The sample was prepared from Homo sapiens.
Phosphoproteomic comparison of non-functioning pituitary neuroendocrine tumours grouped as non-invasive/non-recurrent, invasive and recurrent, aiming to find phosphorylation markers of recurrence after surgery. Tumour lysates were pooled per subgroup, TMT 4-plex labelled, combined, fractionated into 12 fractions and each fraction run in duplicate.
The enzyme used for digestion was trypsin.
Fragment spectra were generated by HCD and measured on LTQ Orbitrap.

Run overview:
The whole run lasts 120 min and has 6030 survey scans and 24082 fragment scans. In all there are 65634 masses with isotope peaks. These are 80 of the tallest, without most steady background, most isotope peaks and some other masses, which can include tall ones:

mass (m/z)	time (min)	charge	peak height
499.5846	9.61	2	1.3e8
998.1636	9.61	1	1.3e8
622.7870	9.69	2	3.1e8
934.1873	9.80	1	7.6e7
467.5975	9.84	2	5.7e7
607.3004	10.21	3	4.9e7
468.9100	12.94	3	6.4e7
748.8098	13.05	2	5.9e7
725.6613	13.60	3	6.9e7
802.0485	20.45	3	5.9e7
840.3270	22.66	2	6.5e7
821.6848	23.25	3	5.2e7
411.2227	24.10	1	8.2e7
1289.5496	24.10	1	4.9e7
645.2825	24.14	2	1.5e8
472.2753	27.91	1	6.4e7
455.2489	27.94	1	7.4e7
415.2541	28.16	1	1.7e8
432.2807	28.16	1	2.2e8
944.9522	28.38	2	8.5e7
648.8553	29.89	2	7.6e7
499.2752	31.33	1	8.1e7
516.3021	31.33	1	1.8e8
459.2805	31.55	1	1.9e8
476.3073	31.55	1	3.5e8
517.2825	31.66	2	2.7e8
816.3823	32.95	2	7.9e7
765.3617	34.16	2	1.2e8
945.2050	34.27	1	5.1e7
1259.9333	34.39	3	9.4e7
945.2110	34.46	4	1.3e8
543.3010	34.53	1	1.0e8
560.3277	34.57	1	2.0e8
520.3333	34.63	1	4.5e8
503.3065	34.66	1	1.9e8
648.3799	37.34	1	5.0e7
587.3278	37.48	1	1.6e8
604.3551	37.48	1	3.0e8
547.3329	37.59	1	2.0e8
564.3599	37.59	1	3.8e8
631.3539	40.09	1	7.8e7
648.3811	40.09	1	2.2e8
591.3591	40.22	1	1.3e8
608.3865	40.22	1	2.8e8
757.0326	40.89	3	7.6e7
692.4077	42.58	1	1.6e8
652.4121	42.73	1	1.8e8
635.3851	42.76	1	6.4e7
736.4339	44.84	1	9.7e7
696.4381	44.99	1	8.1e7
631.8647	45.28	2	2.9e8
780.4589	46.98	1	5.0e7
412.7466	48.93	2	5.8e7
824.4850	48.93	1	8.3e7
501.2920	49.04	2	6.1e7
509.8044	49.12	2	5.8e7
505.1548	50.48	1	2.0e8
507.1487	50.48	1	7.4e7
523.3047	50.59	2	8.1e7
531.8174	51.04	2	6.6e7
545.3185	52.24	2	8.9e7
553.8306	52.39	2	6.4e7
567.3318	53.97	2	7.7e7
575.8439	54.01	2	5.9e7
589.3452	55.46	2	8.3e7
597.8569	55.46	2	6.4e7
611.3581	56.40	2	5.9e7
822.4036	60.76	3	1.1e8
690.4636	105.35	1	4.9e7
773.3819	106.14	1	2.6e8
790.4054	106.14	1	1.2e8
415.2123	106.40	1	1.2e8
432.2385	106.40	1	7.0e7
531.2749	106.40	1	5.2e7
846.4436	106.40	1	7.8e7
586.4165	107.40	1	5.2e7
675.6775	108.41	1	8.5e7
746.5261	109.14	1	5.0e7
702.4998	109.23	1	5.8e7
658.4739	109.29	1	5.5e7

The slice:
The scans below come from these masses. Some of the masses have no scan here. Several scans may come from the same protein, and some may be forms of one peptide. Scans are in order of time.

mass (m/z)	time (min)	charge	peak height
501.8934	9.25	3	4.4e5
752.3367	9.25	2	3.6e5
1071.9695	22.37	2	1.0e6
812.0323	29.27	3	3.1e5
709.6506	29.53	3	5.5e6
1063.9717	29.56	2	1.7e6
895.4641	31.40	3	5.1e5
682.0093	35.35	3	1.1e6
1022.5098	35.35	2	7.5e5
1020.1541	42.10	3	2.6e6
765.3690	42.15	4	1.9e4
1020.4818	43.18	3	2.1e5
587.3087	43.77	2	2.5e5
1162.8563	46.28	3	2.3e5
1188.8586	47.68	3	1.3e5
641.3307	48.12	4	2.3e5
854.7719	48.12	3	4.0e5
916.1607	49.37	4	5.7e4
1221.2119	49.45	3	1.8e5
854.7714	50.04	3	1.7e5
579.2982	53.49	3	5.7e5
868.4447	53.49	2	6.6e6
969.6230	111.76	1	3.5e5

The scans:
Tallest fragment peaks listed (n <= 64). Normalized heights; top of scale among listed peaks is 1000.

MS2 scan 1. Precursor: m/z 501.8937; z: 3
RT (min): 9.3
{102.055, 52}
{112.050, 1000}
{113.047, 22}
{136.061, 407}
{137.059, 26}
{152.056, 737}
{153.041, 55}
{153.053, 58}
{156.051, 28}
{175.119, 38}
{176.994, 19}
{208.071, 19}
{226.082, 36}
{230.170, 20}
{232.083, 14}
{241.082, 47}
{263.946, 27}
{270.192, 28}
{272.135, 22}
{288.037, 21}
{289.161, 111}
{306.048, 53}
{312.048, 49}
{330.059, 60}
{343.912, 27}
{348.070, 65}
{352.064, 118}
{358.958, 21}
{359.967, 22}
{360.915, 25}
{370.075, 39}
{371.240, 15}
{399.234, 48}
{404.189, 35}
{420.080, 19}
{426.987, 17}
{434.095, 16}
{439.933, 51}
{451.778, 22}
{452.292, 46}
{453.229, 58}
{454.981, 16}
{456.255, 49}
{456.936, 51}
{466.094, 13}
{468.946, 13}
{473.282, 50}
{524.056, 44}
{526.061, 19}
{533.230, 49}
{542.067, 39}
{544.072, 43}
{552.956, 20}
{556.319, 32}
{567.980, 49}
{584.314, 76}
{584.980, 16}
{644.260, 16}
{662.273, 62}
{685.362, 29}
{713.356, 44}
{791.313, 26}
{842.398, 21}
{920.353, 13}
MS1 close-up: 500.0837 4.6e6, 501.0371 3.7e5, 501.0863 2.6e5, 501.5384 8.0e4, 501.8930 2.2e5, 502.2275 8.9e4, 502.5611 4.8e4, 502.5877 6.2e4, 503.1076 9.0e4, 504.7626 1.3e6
Matches:
  RLEGQEEEEDNR (prob. 90%)
Protein: Chromogranin-A (CHGA, P10645)
Assignments:
m/z 102.06: immonium E
m/z 175.12: y1
m/z 270.19: b2
m/z 272.14: y2-NH3
m/z 289.16: y2
m/z 371.24: a3
m/z 399.23: b3
m/z 404.19: y3
m/z 456.26: b4
m/z 533.23: y4
m/z 556.32: a5
m/z 584.31: b5
m/z 644.26: y5-H2O
m/z 662.27: y5
m/z 685.36: a6
m/z 713.36: b6
m/z 791.31: y6
m/z 842.40: b7
m/z 920.35: y7

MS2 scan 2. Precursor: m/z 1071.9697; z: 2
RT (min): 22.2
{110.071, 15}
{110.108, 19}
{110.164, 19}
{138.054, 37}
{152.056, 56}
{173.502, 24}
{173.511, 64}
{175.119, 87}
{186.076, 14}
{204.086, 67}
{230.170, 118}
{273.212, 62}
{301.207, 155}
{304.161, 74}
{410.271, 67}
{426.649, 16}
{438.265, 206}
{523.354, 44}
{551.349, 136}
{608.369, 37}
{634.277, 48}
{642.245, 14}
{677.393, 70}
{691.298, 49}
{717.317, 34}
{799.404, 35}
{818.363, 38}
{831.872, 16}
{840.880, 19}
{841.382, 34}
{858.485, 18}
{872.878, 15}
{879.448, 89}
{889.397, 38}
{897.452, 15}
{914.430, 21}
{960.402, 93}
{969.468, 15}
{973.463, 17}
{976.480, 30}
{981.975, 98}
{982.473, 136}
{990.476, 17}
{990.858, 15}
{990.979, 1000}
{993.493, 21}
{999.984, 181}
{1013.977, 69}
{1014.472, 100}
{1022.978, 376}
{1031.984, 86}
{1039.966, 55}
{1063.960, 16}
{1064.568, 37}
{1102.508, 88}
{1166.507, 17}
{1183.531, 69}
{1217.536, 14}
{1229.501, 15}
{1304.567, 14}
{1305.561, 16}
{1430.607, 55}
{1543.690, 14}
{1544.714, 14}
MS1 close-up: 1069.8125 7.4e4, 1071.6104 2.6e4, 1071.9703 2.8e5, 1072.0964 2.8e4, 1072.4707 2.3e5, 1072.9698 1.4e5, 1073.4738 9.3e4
Matches:
  [TMT6plex]-AHLGS[Phospho]SDNVATM[Oxidation]SNEER (prob. 65%)
  [TMT6plex]-AHLGSS[Phospho]DNVATM[Oxidation]SNEER (prob. 35%)
Protein: Soluble lamin-associated protein of 75 kDa (FAM169A, Q9Y6X4)
Assignments, taking the likeliest candidate:
m/z 110.07: immonium H
m/z 175.12: y1
m/z 230.17: intact tag
m/z 273.21: a1
m/z 301.21: b1
m/z 304.16: y2
m/z 410.27: a2
m/z 438.27: b2
m/z 523.35: a3
m/z 551.35: b3
m/z 608.37: b4
m/z 634.28: y5
m/z 677.39: b5-H3PO4
m/z 717.32: y6-CH4SO
m/z 818.36: y7-CH4SO
m/z 872.88: y16-H3PO4++
m/z 879.45: b7-H3PO4
m/z 889.40: y8-CH4SO
m/z 993.49: b8-H3PO4
m/z 1022.98: parent-H3PO4++
m/z 1039.97: parent-CH4SO++
m/z 1102.51: y10-CH4SO
m/z 1166.51: y10
m/z 1217.54: y11-CH4SO
m/z 1304.57: y12-CH4SO
m/z 1305.56: y12-CH4SO iso1

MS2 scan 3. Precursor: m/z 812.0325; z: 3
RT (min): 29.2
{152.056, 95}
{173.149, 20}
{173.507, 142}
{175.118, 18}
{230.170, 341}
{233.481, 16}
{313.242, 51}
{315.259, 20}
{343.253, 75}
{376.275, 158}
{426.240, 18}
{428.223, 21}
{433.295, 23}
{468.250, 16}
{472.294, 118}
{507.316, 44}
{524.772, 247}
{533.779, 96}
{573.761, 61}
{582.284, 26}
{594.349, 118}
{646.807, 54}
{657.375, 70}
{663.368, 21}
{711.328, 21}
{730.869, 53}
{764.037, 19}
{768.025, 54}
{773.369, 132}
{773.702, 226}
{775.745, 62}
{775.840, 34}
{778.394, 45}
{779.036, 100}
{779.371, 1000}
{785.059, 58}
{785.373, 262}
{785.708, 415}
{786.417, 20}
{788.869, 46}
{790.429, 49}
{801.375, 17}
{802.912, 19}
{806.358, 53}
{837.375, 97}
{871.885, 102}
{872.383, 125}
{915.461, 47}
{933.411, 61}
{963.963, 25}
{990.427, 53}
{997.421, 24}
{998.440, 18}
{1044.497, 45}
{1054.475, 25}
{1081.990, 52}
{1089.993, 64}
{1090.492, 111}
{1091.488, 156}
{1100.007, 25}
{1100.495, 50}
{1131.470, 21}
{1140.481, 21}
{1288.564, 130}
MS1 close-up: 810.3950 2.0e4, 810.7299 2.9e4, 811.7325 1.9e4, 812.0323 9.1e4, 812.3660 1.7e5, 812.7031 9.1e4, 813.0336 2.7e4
Matches:
  [TMT6plex]-LEGQEEEEDNRDS[Phospho]SMK[TMT6plex] (prob. 98%)
Protein: Chromogranin-A (CHGA, P10645)
Assignments:
m/z 230.17: intact tag
m/z 315.26: a1
m/z 343.25: b1
m/z 376.28: y1
m/z 472.29: b2
m/z 507.32: y2
m/z 524.77: y7-H3PO4++
m/z 573.76: y7++
m/z 582.28: y8-H3PO4++
m/z 594.35: y3
m/z 646.81: y9-H3PO4++
m/z 657.38: b4
m/z 663.37: y4-H3PO4
m/z 711.33: y10-H3PO4++
m/z 778.39: y5-H3PO4
m/z 779.37: parent-H3PO4+++
m/z 786.42: b5
m/z 806.36: parent-NH3+++
m/z 837.38: b12++
m/z 871.89: b13-H3PO4++
m/z 872.38: b13-H3PO4++ iso1
m/z 915.46: b6
m/z 997.42: y15-H3PO4++
m/z 1044.50: b7
m/z 1288.56: b9

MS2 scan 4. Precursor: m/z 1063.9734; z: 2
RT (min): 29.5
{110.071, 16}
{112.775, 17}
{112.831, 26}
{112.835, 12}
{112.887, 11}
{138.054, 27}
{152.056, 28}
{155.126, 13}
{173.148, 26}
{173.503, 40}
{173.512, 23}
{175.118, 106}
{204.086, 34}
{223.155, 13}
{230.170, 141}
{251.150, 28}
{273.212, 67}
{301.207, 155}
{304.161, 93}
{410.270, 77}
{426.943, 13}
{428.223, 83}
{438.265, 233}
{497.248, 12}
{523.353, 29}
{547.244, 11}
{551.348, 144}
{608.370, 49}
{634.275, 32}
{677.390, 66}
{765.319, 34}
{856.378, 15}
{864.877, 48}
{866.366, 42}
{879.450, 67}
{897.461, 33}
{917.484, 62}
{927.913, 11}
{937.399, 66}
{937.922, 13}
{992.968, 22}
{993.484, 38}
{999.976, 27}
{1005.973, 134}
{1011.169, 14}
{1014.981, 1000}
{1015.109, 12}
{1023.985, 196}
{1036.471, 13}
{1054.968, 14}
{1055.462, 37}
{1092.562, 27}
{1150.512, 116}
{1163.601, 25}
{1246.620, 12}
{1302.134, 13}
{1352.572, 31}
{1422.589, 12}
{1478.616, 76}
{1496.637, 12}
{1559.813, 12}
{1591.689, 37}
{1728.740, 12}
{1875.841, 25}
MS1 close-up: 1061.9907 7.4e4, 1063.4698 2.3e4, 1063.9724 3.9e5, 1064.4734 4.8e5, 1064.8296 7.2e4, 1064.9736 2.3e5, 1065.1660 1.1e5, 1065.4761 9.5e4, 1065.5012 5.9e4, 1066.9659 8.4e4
Matches:
  [TMT6plex]-AHLGS[Phospho]SDNVATMSNEER (prob. 95%)
Protein: Soluble lamin-associated protein of 75 kDa (FAM169A, Q9Y6X4)
Assignments:
m/z 110.07: immonium H
m/z 175.12: y1
m/z 223.16: internal HL-CO
m/z 230.17: intact tag
m/z 251.15: internal HL
m/z 273.21: a1
m/z 301.21: b1
m/z 304.16: y2
m/z 410.27: a2
m/z 438.27: b2
m/z 497.25: b8-H3PO4++
m/z 523.35: a3
m/z 547.24: y4
m/z 551.35: b3
m/z 608.37: b4
m/z 634.28: y5
m/z 677.39: b5-H3PO4
m/z 765.32: y6
m/z 864.88: y16-H3PO4++
m/z 866.37: y7
m/z 879.45: b7-H3PO4
m/z 937.40: y8
m/z 993.48: b8-H3PO4
m/z 1014.98: parent-H3PO4++
m/z 1036.47: y9
m/z 1054.97: parent-H2O++
m/z 1055.46: parent-NH3++
m/z 1092.56: b9-H3PO4
m/z 1150.51: y10
m/z 1163.60: b10-H3PO4
m/z 1352.57: y12
m/z 1478.62: y14-H3PO4
m/z 1591.69: y15-H3PO4

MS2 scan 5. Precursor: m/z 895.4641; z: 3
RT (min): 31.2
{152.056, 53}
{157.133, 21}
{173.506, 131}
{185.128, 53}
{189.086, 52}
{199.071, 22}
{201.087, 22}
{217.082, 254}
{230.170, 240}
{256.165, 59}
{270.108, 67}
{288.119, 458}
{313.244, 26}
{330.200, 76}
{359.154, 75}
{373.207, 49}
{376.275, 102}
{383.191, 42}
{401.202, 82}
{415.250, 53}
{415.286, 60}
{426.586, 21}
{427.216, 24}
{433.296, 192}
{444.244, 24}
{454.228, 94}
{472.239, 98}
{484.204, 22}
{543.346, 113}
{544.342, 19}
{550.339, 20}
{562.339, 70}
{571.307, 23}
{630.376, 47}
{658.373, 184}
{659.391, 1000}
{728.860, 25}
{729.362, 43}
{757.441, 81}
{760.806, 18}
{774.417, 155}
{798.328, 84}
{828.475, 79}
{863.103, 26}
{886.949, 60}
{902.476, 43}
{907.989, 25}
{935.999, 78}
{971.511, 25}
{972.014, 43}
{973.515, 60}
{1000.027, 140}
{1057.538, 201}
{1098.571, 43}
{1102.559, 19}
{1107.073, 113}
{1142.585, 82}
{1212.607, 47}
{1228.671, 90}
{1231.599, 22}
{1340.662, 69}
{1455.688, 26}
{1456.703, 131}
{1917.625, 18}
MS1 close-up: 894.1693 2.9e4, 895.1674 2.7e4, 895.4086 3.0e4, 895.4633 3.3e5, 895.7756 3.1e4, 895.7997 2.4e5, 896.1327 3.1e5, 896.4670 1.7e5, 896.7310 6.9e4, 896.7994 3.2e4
Matches:
  SEALAVDGAGK[TMT6plex]PGAEEAQDPEGK[TMT6plex] (prob. 99%)
Protein: Chromogranin-A (CHGA, P10645)
Assignments:
m/z 157.13: internal AL-CO
m/z 185.13: internal AL
m/z 189.09: a2
m/z 199.07: b2-H2O
m/z 201.09: internal EA
m/z 217.08: b2
m/z 230.17: intact tag
m/z 256.17: internal ALA
m/z 270.11: b3-H2O
m/z 288.12: b3
m/z 330.20: y4++
m/z 373.21: a4
m/z 376.28: y1
m/z 383.19: b4-H2O
m/z 401.20: b4
m/z 415.29: y2-H2O
m/z 433.30: y2
m/z 444.24: a5
m/z 454.23: b5-H2O
m/z 472.24: b5
m/z 484.20: internal PGAEE
m/z 543.35: internal GAGK[TMT6plex]
m/z 562.34: y3
m/z 571.31: b6
m/z 659.39: y4
m/z 728.86: y12++
m/z 729.36: y12++ iso1
m/z 774.42: y5
m/z 902.48: y6
m/z 936.00: y14++
m/z 971.51: y15++
m/z 972.01: y15++ iso1
m/z 973.52: y7
m/z 1000.03: y16++
m/z 1057.54: y17++
m/z 1102.56: y8
m/z 1107.07: y18++
m/z 1142.59: y19++
m/z 1228.67: b11
m/z 1231.60: y9
m/z 1456.70: y12

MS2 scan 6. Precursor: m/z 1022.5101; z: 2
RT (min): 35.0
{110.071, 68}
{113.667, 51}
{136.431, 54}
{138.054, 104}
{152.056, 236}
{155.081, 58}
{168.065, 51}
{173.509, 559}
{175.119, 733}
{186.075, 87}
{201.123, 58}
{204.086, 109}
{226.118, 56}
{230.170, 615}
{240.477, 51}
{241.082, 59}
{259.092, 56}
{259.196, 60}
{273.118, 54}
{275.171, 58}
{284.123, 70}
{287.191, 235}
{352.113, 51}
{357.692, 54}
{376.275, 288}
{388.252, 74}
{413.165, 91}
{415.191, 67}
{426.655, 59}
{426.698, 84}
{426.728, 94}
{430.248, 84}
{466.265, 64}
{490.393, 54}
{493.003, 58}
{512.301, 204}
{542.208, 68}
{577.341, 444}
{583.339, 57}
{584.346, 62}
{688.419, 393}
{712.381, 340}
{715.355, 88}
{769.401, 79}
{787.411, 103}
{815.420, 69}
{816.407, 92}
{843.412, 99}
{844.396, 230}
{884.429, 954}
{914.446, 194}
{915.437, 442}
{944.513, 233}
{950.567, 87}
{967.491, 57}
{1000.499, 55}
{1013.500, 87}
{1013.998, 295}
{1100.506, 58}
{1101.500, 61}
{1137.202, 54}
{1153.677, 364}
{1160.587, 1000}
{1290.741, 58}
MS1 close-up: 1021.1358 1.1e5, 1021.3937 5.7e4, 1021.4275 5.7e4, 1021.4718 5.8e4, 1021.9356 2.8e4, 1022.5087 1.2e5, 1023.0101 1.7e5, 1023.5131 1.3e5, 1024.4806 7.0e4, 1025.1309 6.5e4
Matches:
  [TMT6plex]-GPQAEGDSEGLSQGLVDR (prob. 90%)
Protein: Chromogranin-A (CHGA, P10645)
Assignments:
m/z 175.12: y1
m/z 201.12: internal LS
m/z 226.12: internal PQ
m/z 230.17: intact tag
m/z 259.20: a1
m/z 273.12: y2-NH3
m/z 287.19: b1
m/z 512.30: b3
m/z 583.34: b4
m/z 712.38: b5
m/z 769.40: b6
m/z 884.43: b7
m/z 944.51: y9
m/z 1013.50: parent-H2O++
m/z 1014.00: parent-NH3++
m/z 1100.51: b9
m/z 1101.50: b9 iso1
m/z 1160.59: y11

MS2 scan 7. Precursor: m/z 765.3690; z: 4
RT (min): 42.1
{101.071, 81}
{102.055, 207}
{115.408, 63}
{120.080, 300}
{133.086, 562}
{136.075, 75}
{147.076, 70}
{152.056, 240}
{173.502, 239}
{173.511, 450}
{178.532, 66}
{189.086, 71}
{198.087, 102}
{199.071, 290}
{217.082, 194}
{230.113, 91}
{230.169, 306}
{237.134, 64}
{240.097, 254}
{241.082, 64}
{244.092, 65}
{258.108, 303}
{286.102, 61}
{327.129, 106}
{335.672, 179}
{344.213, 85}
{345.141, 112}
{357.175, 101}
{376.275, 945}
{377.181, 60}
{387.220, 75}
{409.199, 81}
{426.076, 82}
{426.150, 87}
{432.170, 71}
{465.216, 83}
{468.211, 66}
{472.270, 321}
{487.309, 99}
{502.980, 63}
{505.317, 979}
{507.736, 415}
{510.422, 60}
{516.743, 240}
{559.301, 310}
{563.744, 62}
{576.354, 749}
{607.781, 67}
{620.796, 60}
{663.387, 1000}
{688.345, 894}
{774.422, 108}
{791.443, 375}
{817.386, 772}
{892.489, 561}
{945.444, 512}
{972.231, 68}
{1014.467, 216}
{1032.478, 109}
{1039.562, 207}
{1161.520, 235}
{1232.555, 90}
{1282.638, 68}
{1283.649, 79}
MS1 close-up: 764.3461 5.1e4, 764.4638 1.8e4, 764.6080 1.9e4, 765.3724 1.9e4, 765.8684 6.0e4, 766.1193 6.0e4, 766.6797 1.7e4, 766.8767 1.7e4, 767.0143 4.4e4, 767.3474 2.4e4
Matches:
  [TMT6plex]-NQSEEQSEASSEQLDQFTQSAEK[TMT6plex] (prob. 99%)
Protein: Soluble lamin-associated protein of 75 kDa (FAM169A, Q9Y6X4)
Assignments:
m/z 101.07: immonium Q
m/z 102.06: immonium E
m/z 120.08: immonium F
m/z 189.09: internal SE-CO
m/z 199.07: internal SE-H2O
m/z 217.08: internal SE
m/z 230.11: internal TQ
m/z 230.17: intact tag
m/z 240.10: internal EQ-H2O
m/z 244.09: internal DQ
m/z 258.11: internal EQ
m/z 327.13: internal QSE-H2O
m/z 344.21: b1
m/z 345.14: internal QSE
m/z 357.18: internal QLD
m/z 376.28: y1
m/z 377.18: internal QFT
m/z 387.22: y5-H2O++
m/z 432.17: internal SSEQ
m/z 472.27: b2
m/z 487.31: y2-H2O
m/z 505.32: y2
m/z 559.30: b3
m/z 576.35: y3
m/z 663.39: y4
m/z 688.35: b4
m/z 774.42: y5-NH3
m/z 791.44: y5
m/z 817.39: b5
m/z 892.49: y6
m/z 945.44: b6
m/z 1014.47: b7-H2O
m/z 1032.48: b7
m/z 1039.56: y7
m/z 1161.52: b8
m/z 1232.56: b9
m/z 1282.64: y9
m/z 1283.65: y9 iso1

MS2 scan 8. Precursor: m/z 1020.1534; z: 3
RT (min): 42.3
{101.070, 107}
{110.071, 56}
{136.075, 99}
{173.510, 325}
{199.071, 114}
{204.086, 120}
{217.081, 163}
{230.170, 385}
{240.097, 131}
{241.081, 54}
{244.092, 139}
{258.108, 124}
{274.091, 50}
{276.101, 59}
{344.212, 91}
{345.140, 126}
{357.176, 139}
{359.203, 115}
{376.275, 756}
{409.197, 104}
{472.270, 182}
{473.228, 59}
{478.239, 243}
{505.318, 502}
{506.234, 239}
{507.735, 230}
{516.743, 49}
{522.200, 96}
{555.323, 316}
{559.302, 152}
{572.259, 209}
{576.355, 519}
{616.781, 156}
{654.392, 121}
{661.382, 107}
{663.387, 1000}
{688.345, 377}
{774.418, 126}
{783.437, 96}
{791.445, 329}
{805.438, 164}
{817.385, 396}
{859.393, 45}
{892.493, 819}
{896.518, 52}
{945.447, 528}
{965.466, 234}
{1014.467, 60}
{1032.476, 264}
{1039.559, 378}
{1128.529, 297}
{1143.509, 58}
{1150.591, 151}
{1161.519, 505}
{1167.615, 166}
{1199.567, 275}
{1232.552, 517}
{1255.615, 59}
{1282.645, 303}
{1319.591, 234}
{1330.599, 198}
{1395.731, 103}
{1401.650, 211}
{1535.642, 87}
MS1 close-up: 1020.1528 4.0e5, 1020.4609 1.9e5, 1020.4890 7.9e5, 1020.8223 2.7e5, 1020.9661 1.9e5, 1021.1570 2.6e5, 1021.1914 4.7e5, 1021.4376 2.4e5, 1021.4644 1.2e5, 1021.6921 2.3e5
Same neutral mass as scan 7, in a different charge state and at about the same time. Shared peaks include scan 7's y1, y2, y3, y4, y5, y6, y7 and y9.
Matches:
  [TMT6plex]-NQSEEQSEASSEQLDQFTQSAEK[TMT6plex] (prob. 99%)
Protein: Soluble lamin-associated protein of 75 kDa (FAM169A, Q9Y6X4)
Assignments:
m/z 101.07: immonium Q
m/z 199.07: internal SE-H2O
m/z 217.08: internal SE
m/z 230.17: intact tag
m/z 240.10: internal EQ-H2O
m/z 244.09: internal DQ
m/z 258.11: internal EQ
m/z 344.21: b1
m/z 345.14: internal QSE
m/z 357.18: internal QLD
m/z 376.28: y1
m/z 472.27: b2
m/z 505.32: y2
m/z 559.30: b3
m/z 576.36: y3
m/z 663.39: y4
m/z 688.35: b4
m/z 774.42: y5-NH3
m/z 791.45: y5
m/z 817.39: b5
m/z 892.49: y6
m/z 945.45: b6
m/z 1032.48: b7
m/z 1039.56: y7
m/z 1143.51: b8-H2O
m/z 1150.59: y8-NH3
m/z 1161.52: b8
m/z 1167.62: y8
m/z 1232.55: b9
m/z 1282.65: y9
m/z 1319.59: b10
m/z 1395.73: y10

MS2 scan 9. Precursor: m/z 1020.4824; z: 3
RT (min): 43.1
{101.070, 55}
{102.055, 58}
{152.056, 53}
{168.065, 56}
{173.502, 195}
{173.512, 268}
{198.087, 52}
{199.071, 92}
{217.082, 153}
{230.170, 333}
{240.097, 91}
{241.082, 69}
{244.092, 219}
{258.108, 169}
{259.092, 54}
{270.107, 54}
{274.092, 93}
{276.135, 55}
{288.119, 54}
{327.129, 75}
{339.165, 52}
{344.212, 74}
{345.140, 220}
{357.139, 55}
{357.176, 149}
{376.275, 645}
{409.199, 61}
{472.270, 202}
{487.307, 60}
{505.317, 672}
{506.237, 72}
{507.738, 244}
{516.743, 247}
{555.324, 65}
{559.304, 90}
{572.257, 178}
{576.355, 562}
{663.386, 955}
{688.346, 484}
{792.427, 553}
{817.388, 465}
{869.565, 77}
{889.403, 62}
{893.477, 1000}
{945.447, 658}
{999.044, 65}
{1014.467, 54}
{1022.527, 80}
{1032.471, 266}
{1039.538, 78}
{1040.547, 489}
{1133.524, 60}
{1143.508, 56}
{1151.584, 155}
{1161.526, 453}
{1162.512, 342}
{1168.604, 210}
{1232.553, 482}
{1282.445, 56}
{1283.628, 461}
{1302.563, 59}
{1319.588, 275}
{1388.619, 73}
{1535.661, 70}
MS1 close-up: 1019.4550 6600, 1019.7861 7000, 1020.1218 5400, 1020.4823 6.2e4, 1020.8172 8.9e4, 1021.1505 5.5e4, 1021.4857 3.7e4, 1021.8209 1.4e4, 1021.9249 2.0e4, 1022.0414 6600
Against scan 7, the neutral mass is about 0.98 Da heavier. Recurring here: that scan's b6, b7, b8, b9, y1, y2, y3 and y4. Moved by the same mass: that scan's y5 to 792.43, y6 to 893.48, y7 to 1040.55, y9 to 1283.63.
Matches:
  [TMT6plex]-NQSEEQSEASSEQLDQFTQ[Deamidated]SAEK[TMT6plex] (prob. 99%)
Protein: Soluble lamin-associated protein of 75 kDa (FAM169A, Q9Y6X4)
Assignments:
m/z 101.07: immonium Q
m/z 102.06: immonium E
m/z 199.07: internal SE-H2O
m/z 217.08: internal SE
m/z 230.17: intact tag
m/z 240.10: internal EQ-H2O
m/z 241.08: internal EE-H2O
m/z 244.09: internal DQ
m/z 258.11: internal EQ
m/z 259.09: internal EE
m/z 270.11: internal SEA-H2O
m/z 276.14: internal QF
m/z 288.12: internal SEA
m/z 327.13: internal QSE-H2O
m/z 344.21: b1
m/z 345.14: internal QSE
m/z 357.18: internal QLD
m/z 376.28: y1
m/z 472.27: b2
m/z 487.31: y2-H2O
m/z 505.32: y2
m/z 559.30: b3
m/z 576.36: y3
m/z 663.39: y4
m/z 688.35: b4
m/z 792.43: y5
m/z 817.39: b5
m/z 893.48: y6
m/z 945.45: b6
m/z 1022.53: y7-H2O
m/z 1032.47: b7
m/z 1040.55: y7
m/z 1133.52: a8
m/z 1143.51: b8-H2O
m/z 1151.58: y8-NH3
m/z 1161.53: b8
m/z 1168.60: y8
m/z 1232.55: b9
m/z 1283.63: y9
m/z 1302.56: b10-NH3
m/z 1319.59: b10
m/z 1388.62: b11-H2O
m/z 1535.66: b12

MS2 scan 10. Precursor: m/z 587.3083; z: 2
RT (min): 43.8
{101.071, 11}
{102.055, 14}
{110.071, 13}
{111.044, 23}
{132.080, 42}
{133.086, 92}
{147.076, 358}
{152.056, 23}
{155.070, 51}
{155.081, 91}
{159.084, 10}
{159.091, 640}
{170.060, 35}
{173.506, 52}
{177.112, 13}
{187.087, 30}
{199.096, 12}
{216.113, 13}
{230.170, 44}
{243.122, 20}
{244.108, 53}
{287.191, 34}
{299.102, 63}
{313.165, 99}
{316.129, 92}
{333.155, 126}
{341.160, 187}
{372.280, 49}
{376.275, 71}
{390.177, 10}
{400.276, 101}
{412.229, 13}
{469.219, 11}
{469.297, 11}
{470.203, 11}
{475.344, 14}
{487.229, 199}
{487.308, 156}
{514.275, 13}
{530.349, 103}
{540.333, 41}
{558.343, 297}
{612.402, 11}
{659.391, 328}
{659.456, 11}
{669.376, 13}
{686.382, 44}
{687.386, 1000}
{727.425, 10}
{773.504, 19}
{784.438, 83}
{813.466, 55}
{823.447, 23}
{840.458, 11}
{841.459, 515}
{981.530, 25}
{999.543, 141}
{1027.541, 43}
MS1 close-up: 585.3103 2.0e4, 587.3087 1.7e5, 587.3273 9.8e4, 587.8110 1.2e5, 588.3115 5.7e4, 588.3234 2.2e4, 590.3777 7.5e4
Matches:
  [TMT6plex]-GLSAEPGWQ (prob. 99%)
Protein: Chromogranin-A (CHGA, P10645)
Assignments:
m/z 101.07: immonium Q
m/z 102.06: immonium E
m/z 147.08: y1
m/z 155.08: internal PG
m/z 159.09: immonium W
m/z 216.11: internal GW-CO
m/z 230.17: intact tag
m/z 244.11: internal GW
m/z 287.19: b1
m/z 316.13: y2-NH3
m/z 333.16: y2
m/z 341.16: internal PGW
m/z 372.28: a2
m/z 390.18: y3
m/z 400.28: b2
m/z 469.22: y4-H2O
m/z 469.30: b3-H2O
m/z 470.20: y4-NH3
m/z 487.23: y4
m/z 487.31: b3
m/z 530.35: a4
m/z 540.33: b4-H2O
m/z 558.34: b4
m/z 659.39: a5
m/z 669.38: b5-H2O
m/z 687.39: b5
m/z 784.44: b6
m/z 813.47: a7
m/z 823.45: b7-H2O
m/z 841.46: b7
m/z 999.54: a8
m/z 1027.54: b8

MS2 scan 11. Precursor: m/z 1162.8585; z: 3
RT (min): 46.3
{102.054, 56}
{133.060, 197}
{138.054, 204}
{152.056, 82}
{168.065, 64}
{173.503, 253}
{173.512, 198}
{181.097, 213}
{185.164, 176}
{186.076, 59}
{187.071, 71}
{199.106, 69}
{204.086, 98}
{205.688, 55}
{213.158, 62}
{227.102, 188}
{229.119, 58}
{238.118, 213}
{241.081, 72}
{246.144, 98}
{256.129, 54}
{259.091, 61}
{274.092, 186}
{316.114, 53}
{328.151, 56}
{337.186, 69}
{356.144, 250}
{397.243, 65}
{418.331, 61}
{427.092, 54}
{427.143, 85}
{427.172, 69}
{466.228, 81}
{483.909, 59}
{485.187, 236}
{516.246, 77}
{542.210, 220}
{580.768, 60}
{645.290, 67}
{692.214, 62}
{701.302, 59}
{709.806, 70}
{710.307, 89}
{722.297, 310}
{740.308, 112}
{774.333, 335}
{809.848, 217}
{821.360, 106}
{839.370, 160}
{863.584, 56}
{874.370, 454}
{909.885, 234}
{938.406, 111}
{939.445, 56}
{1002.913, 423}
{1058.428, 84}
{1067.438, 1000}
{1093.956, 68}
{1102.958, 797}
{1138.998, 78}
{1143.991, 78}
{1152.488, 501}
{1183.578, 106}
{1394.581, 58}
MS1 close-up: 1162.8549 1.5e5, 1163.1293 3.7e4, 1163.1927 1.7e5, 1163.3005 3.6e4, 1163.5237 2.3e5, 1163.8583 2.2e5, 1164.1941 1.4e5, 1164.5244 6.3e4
Matches:
  [TMT6plex]-REEEEEEEEEAEAGEEAVPEEEGPTVVLN (prob. 99%)
Protein: Chromogranin-A (CHGA, P10645)
Assignments:
m/z 102.05: immonium E
m/z 133.06: y1
m/z 181.10: internal PT-H2O
m/z 185.16: internal VL-CO
m/z 187.07: internal GE
m/z 199.11: internal PT
m/z 213.16: internal VL
m/z 227.10: internal PE
m/z 229.12: y2-NH3
m/z 238.12: internal GPT-H2O
m/z 241.08: internal EE-H2O
m/z 246.14: y2
m/z 256.13: internal GPT
m/z 259.09: internal EE
m/z 316.11: internal GEE
m/z 356.14: internal PEE
m/z 397.24: internal PTVV
m/z 485.19: internal PEEE
m/z 516.25: b6++
m/z 542.21: internal PEEEG
m/z 580.77: b7++
m/z 645.29: b8++
m/z 701.30: b9-NH3++
m/z 709.81: b9++
m/z 710.31: b9++ iso1
m/z 774.33: b10++
m/z 809.85: b11++
m/z 874.37: b12++
m/z 909.89: b13++
m/z 938.41: b14++
m/z 1002.91: b15++
m/z 1058.43: b16-H2O++
m/z 1067.44: b16++
m/z 1093.96: b17-H2O++
m/z 1102.96: b17++
m/z 1143.99: b18-NH3++
m/z 1152.49: b18++
m/z 1183.58: y11
m/z 1394.58: b22++

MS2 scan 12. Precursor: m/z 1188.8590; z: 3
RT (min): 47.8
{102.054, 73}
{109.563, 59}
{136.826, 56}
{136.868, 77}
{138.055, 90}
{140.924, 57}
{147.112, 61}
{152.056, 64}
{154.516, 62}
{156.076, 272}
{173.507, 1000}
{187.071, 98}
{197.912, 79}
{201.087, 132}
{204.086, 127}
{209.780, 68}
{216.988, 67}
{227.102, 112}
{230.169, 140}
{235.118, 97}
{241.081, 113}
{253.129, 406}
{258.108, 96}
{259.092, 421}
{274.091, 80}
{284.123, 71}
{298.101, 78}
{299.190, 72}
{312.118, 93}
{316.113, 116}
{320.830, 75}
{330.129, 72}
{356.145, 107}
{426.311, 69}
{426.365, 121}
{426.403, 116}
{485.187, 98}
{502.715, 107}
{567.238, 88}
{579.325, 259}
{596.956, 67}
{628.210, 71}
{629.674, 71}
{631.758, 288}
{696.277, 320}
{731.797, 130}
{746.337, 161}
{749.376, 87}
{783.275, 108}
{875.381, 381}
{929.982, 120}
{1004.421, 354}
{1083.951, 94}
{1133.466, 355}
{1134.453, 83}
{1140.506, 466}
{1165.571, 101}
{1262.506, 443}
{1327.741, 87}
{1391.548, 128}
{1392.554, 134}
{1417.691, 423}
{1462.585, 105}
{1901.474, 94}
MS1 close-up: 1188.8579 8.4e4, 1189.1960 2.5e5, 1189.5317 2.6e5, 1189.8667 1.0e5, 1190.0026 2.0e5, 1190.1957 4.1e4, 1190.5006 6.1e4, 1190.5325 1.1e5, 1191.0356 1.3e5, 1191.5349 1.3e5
Matches:
  [TMT6plex]-EEEEEEEEEAEAGEEAVPEEEGPTVVLNPH (prob. 90%)
Protein: Chromogranin-A (CHGA, P10645)
Assignments:
m/z 102.05: immonium E
m/z 156.08: y1
m/z 230.17: intact tag
m/z 235.12: y2-H2O
m/z 253.13: y2
m/z 258.11: internal EAG
m/z 284.12: internal EGP
m/z 298.10: internal GEE-H2O
m/z 312.12: internal EEA-H2O
m/z 316.11: internal GEE
m/z 330.13: internal EEA
m/z 356.15: internal PEE
m/z 485.19: internal PEEE
m/z 579.33: y5
m/z 746.34: b4
m/z 875.38: b5
m/z 1004.42: b6
m/z 1133.47: b7
m/z 1262.51: b8
m/z 1391.55: b9
m/z 1392.55: b9 iso1
m/z 1417.69: y13
m/z 1462.59: b10

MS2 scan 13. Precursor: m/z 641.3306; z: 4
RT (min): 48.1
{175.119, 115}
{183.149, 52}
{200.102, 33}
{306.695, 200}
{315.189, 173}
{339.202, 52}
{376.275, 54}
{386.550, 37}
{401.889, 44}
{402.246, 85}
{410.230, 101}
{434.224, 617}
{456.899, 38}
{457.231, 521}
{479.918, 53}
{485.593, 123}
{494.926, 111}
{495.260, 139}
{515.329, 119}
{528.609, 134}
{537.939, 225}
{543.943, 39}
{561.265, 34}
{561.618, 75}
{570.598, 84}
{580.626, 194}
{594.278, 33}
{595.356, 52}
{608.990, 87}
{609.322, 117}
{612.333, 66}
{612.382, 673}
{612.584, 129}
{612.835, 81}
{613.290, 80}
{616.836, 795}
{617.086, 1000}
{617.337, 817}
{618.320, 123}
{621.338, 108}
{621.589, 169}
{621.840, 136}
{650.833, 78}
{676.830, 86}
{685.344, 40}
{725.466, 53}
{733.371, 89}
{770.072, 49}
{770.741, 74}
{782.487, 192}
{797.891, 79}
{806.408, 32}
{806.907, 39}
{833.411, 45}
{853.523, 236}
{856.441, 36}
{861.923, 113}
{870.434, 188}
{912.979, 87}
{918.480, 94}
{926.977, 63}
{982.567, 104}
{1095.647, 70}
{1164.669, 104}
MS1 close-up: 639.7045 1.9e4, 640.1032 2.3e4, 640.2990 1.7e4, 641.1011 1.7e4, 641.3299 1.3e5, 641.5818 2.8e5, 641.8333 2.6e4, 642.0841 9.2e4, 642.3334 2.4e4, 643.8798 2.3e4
Matches:
  [TMT6plex]-GWRPSSREDS[Phospho]LEAGLPLQVR (prob. 95%)
Protein: Chromogranin-A (CHGA, P10645)
Assignments:
m/z 175.12: y1
m/z 306.70: y5++
m/z 315.19: b3++
m/z 339.20: internal PLQ
m/z 402.25: y3
m/z 434.22: b9+++
m/z 515.33: y4
m/z 570.60: b12+++
m/z 594.28: b13+++
m/z 595.36: y5-NH3
m/z 612.38: y5
m/z 613.29: b14+++
m/z 616.84: parent-H3PO4++++
m/z 617.09: parent-H3PO4++++ iso1
m/z 617.34: parent-H3PO4++++ iso2
m/z 650.83: b9++
m/z 685.34: b10-H3PO4++
m/z 725.47: y6
m/z 782.49: y7
m/z 806.41: b12-H3PO4++
m/z 806.91: b12-H3PO4++ iso1
m/z 853.52: y8
m/z 870.43: b14-H3PO4++
m/z 918.48: y17-H3PO4++
m/z 926.98: b15-H3PO4++
m/z 982.57: y9
m/z 1095.65: y10
m/z 1164.67: y11-H3PO4

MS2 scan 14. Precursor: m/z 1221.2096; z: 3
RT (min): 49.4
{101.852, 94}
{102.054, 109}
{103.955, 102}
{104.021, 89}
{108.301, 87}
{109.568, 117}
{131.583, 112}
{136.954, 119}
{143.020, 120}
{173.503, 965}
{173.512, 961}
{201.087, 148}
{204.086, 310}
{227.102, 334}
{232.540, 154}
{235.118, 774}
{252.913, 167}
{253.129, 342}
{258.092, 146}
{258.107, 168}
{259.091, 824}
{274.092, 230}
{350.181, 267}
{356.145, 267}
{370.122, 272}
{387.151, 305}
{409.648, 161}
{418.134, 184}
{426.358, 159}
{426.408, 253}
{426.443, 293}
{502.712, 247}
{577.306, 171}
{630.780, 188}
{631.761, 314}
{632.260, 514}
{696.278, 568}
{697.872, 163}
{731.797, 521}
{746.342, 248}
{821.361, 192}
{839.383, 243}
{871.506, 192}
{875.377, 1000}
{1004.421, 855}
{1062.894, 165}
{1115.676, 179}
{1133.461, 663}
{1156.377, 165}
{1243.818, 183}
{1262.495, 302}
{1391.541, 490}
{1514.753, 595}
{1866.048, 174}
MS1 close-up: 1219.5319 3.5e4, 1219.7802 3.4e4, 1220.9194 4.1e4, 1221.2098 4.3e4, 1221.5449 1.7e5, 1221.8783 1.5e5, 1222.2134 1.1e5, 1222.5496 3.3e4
Compared with scan 12, the neutral mass is about 97.05 Da heavier. The peaks in common include scan 12's b4, b5, b6, b7, b8 and b9. Moved by the same mass: scan 12's y1 to 253.13 (y2 here), y2 to 350.18 (y3 here), y13 to 1514.75 (y14 here).
Matches:
  [TMT6plex]-EEEEEEEEEAEAGEEAVPEEEGPTVVLNPHP (prob. 90%)
Protein: Chromogranin-A (CHGA, P10645)
Assignments:
m/z 102.05: immonium E
m/z 235.12: y2-H2O
m/z 253.13: y2
m/z 258.11: internal EAG
m/z 350.18: y3
m/z 356.15: internal PEE
m/z 387.15: internal EAGE
m/z 577.31: y5
m/z 746.34: b4
m/z 875.38: b5
m/z 1004.42: b6
m/z 1133.46: b7
m/z 1262.50: b8
m/z 1391.54: b9
m/z 1514.75: y14

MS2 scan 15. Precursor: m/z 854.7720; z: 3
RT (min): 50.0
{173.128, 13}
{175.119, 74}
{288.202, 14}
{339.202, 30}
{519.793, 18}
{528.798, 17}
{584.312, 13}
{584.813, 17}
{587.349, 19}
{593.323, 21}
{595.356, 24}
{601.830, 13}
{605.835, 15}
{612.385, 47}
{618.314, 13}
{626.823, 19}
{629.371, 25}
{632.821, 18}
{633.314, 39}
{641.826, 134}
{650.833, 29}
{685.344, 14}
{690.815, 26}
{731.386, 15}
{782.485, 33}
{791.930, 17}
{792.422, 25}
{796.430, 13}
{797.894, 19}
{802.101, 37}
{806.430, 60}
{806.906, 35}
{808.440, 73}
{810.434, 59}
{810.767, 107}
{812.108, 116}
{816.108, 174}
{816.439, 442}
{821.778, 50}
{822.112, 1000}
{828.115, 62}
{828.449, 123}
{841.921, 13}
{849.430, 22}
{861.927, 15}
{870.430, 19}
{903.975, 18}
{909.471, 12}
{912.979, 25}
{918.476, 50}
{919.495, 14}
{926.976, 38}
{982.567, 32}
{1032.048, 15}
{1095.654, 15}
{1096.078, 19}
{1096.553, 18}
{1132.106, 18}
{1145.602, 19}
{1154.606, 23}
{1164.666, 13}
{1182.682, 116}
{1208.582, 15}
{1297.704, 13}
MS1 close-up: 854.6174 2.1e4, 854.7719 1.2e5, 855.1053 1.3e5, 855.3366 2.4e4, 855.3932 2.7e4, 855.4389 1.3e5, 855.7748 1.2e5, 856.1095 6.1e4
The same neutral mass as scan 13, in a different charge state, but 2 min later. A modification may sit on another residue here, which would move the fragments between the two sites. Shared peaks include that scan's y1, y5, y7, y9 and y10.
Matches:
  [TMT6plex]-GWRPSS[Phospho]REDSLEAGLPLQVR (prob. 70%)
  [TMT6plex]-GWRPS[Phospho]SREDSLEAGLPLQVR (prob. 25%)
Protein: Chromogranin-A (CHGA, P10645)
Assignments, taking the likeliest candidate:
m/z 175.12: y1
m/z 339.20: internal PLQ
m/z 519.79: b7-H3PO4++
m/z 584.31: b8-H3PO4++
m/z 584.81: b8-H3PO4++ iso1
m/z 595.36: y5-NH3
m/z 612.39: y5
m/z 629.37: b3
m/z 641.83: b9-H3PO4++
m/z 685.34: b10-H3PO4++
m/z 690.82: b9++
m/z 782.49: y7
m/z 791.93: y14++
m/z 796.43: b5-NH3
m/z 822.11: parent-H3PO4+++
m/z 841.92: b13-H3PO4++
m/z 870.43: b14-H3PO4++
m/z 918.48: y17-H3PO4++
m/z 926.98: b15-H3PO4++
m/z 982.57: y9
m/z 1032.05: b17-H3PO4++
m/z 1095.65: y10
m/z 1096.08: b18-H3PO4++
m/z 1145.60: b19-H3PO4++
m/z 1164.67: y11-H2O
m/z 1182.68: y11
m/z 1297.70: y12

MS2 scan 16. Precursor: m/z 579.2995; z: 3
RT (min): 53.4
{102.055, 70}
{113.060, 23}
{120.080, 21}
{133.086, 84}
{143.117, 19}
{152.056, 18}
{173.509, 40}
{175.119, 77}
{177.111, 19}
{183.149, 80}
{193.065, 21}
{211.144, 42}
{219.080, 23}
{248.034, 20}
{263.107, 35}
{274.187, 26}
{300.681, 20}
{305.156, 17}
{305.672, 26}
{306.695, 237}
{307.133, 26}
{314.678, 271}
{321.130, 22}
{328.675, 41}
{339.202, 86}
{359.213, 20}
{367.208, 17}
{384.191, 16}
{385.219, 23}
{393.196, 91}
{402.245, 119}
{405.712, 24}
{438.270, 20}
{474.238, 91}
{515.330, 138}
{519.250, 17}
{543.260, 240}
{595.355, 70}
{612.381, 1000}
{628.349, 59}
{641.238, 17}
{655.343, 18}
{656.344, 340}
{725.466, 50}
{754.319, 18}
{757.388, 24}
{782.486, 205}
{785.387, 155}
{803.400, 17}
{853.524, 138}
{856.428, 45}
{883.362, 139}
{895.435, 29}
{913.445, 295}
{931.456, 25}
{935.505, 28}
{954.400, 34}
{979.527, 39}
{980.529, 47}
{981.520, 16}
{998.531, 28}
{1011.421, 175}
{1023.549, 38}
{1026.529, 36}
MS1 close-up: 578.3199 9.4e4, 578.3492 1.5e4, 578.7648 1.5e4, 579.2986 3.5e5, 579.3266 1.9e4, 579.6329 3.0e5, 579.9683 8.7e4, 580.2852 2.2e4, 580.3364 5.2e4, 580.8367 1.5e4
Relative to scan 13, the neutral mass is about 826.42 Da lighter. Recurring here: scan 13's y1, y3, y4, y5, y5++, y6, y7 and y8.
Matches:
  [TMT6plex]-EDS[Phospho]LEAGLPLQVR (prob. 99%)
Protein: Chromogranin-A (CHGA, P10645)
Assignments:
m/z 102.06: immonium E
m/z 175.12: y1
m/z 183.15: internal LP-CO
m/z 211.14: internal LP
m/z 274.19: y2
m/z 306.70: y5++
m/z 339.20: internal PLQ
m/z 359.21: b1
m/z 385.22: y3-NH3
m/z 402.25: y3
m/z 438.27: internal PLQV
m/z 474.24: b2
m/z 515.33: y4
m/z 543.26: b3-H3PO4
m/z 595.36: y5-NH3
m/z 612.38: y5
m/z 641.24: b3
m/z 656.34: b4-H3PO4
m/z 725.47: y6
m/z 754.32: b4
m/z 782.49: y7
m/z 785.39: b5-H3PO4
m/z 853.52: y8
m/z 856.43: b6-H3PO4
m/z 883.36: b5
m/z 913.45: b7-H3PO4
m/z 954.40: b6
m/z 1011.42: b7
m/z 1026.53: b8-H3PO4

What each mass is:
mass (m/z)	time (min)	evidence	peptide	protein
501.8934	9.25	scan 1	RLEGQEEEEDNR	CHGA
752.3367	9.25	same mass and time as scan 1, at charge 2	RLEGQEEEEDNR	CHGA
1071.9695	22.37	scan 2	[TMT6plex]-AHLGS[Phospho]SDNVATM[Oxidation]SNEER (site uncertain)	FAM169A
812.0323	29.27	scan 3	[TMT6plex]-LEGQEEEEDNRDS[Phospho]SMK[TMT6plex]	CHGA
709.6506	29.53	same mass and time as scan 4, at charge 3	[TMT6plex]-AHLGS[Phospho]SDNVATMSNEER	FAM169A
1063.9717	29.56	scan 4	[TMT6plex]-AHLGS[Phospho]SDNVATMSNEER	FAM169A
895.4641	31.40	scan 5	SEALAVDGAGK[TMT6plex]PGAEEAQDPEGK[TMT6plex]	CHGA
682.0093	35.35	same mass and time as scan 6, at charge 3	[TMT6plex]-GPQAEGDSEGLSQGLVDR	CHGA
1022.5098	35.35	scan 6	[TMT6plex]-GPQAEGDSEGLSQGLVDR	CHGA
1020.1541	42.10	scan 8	[TMT6plex]-NQSEEQSEASSEQLDQFTQSAEK[TMT6plex]	FAM169A
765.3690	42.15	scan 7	[TMT6plex]-NQSEEQSEASSEQLDQFTQSAEK[TMT6plex]	FAM169A
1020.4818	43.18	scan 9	[TMT6plex]-NQSEEQSEASSEQLDQFTQ[Deamidated]SAEK[TMT6plex]	FAM169A
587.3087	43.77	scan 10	[TMT6plex]-GLSAEPGWQ	CHGA
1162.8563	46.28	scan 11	[TMT6plex]-REEEEEEEEEAEAGEEAVPEEEGPTVVLN	CHGA
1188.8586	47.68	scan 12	[TMT6plex]-EEEEEEEEEAEAGEEAVPEEEGPTVVLNPH	CHGA
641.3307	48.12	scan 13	[TMT6plex]-GWRPSSREDS[Phospho]LEAGLPLQVR	CHGA
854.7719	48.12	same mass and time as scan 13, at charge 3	[TMT6plex]-GWRPSSREDS[Phospho]LEAGLPLQVR	CHGA
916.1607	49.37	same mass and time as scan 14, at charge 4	[TMT6plex]-EEEEEEEEEAEAGEEAVPEEEGPTVVLNPHP	CHGA
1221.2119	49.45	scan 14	[TMT6plex]-EEEEEEEEEAEAGEEAVPEEEGPTVVLNPHP	CHGA
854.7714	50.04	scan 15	[TMT6plex]-GWRPSS[Phospho]REDSLEAGLPLQVR (site uncertain)	CHGA
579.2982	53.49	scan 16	[TMT6plex]-EDS[Phospho]LEAGLPLQVR	CHGA
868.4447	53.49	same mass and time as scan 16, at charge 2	[TMT6plex]-EDS[Phospho]LEAGLPLQVR	CHGA
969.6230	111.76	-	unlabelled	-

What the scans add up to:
- Scans 1, 3, 5, 6, 10, 11, 12, 13, 14, 15 and 16: 10 peptides of Chromogranin-A (CHGA, P10645). These scans cover residues 196-213, 216-224, 227-258, 272-294, 357-373 and 393-412 of its 457 residues.
- Scans 2, 4, 7, 8 and 9: 2 peptides of Soluble lamin-associated protein of 75 kDa (FAM169A, Q9Y6X4). These scans cover residues 522-538 and 609-631 of its 670 residues.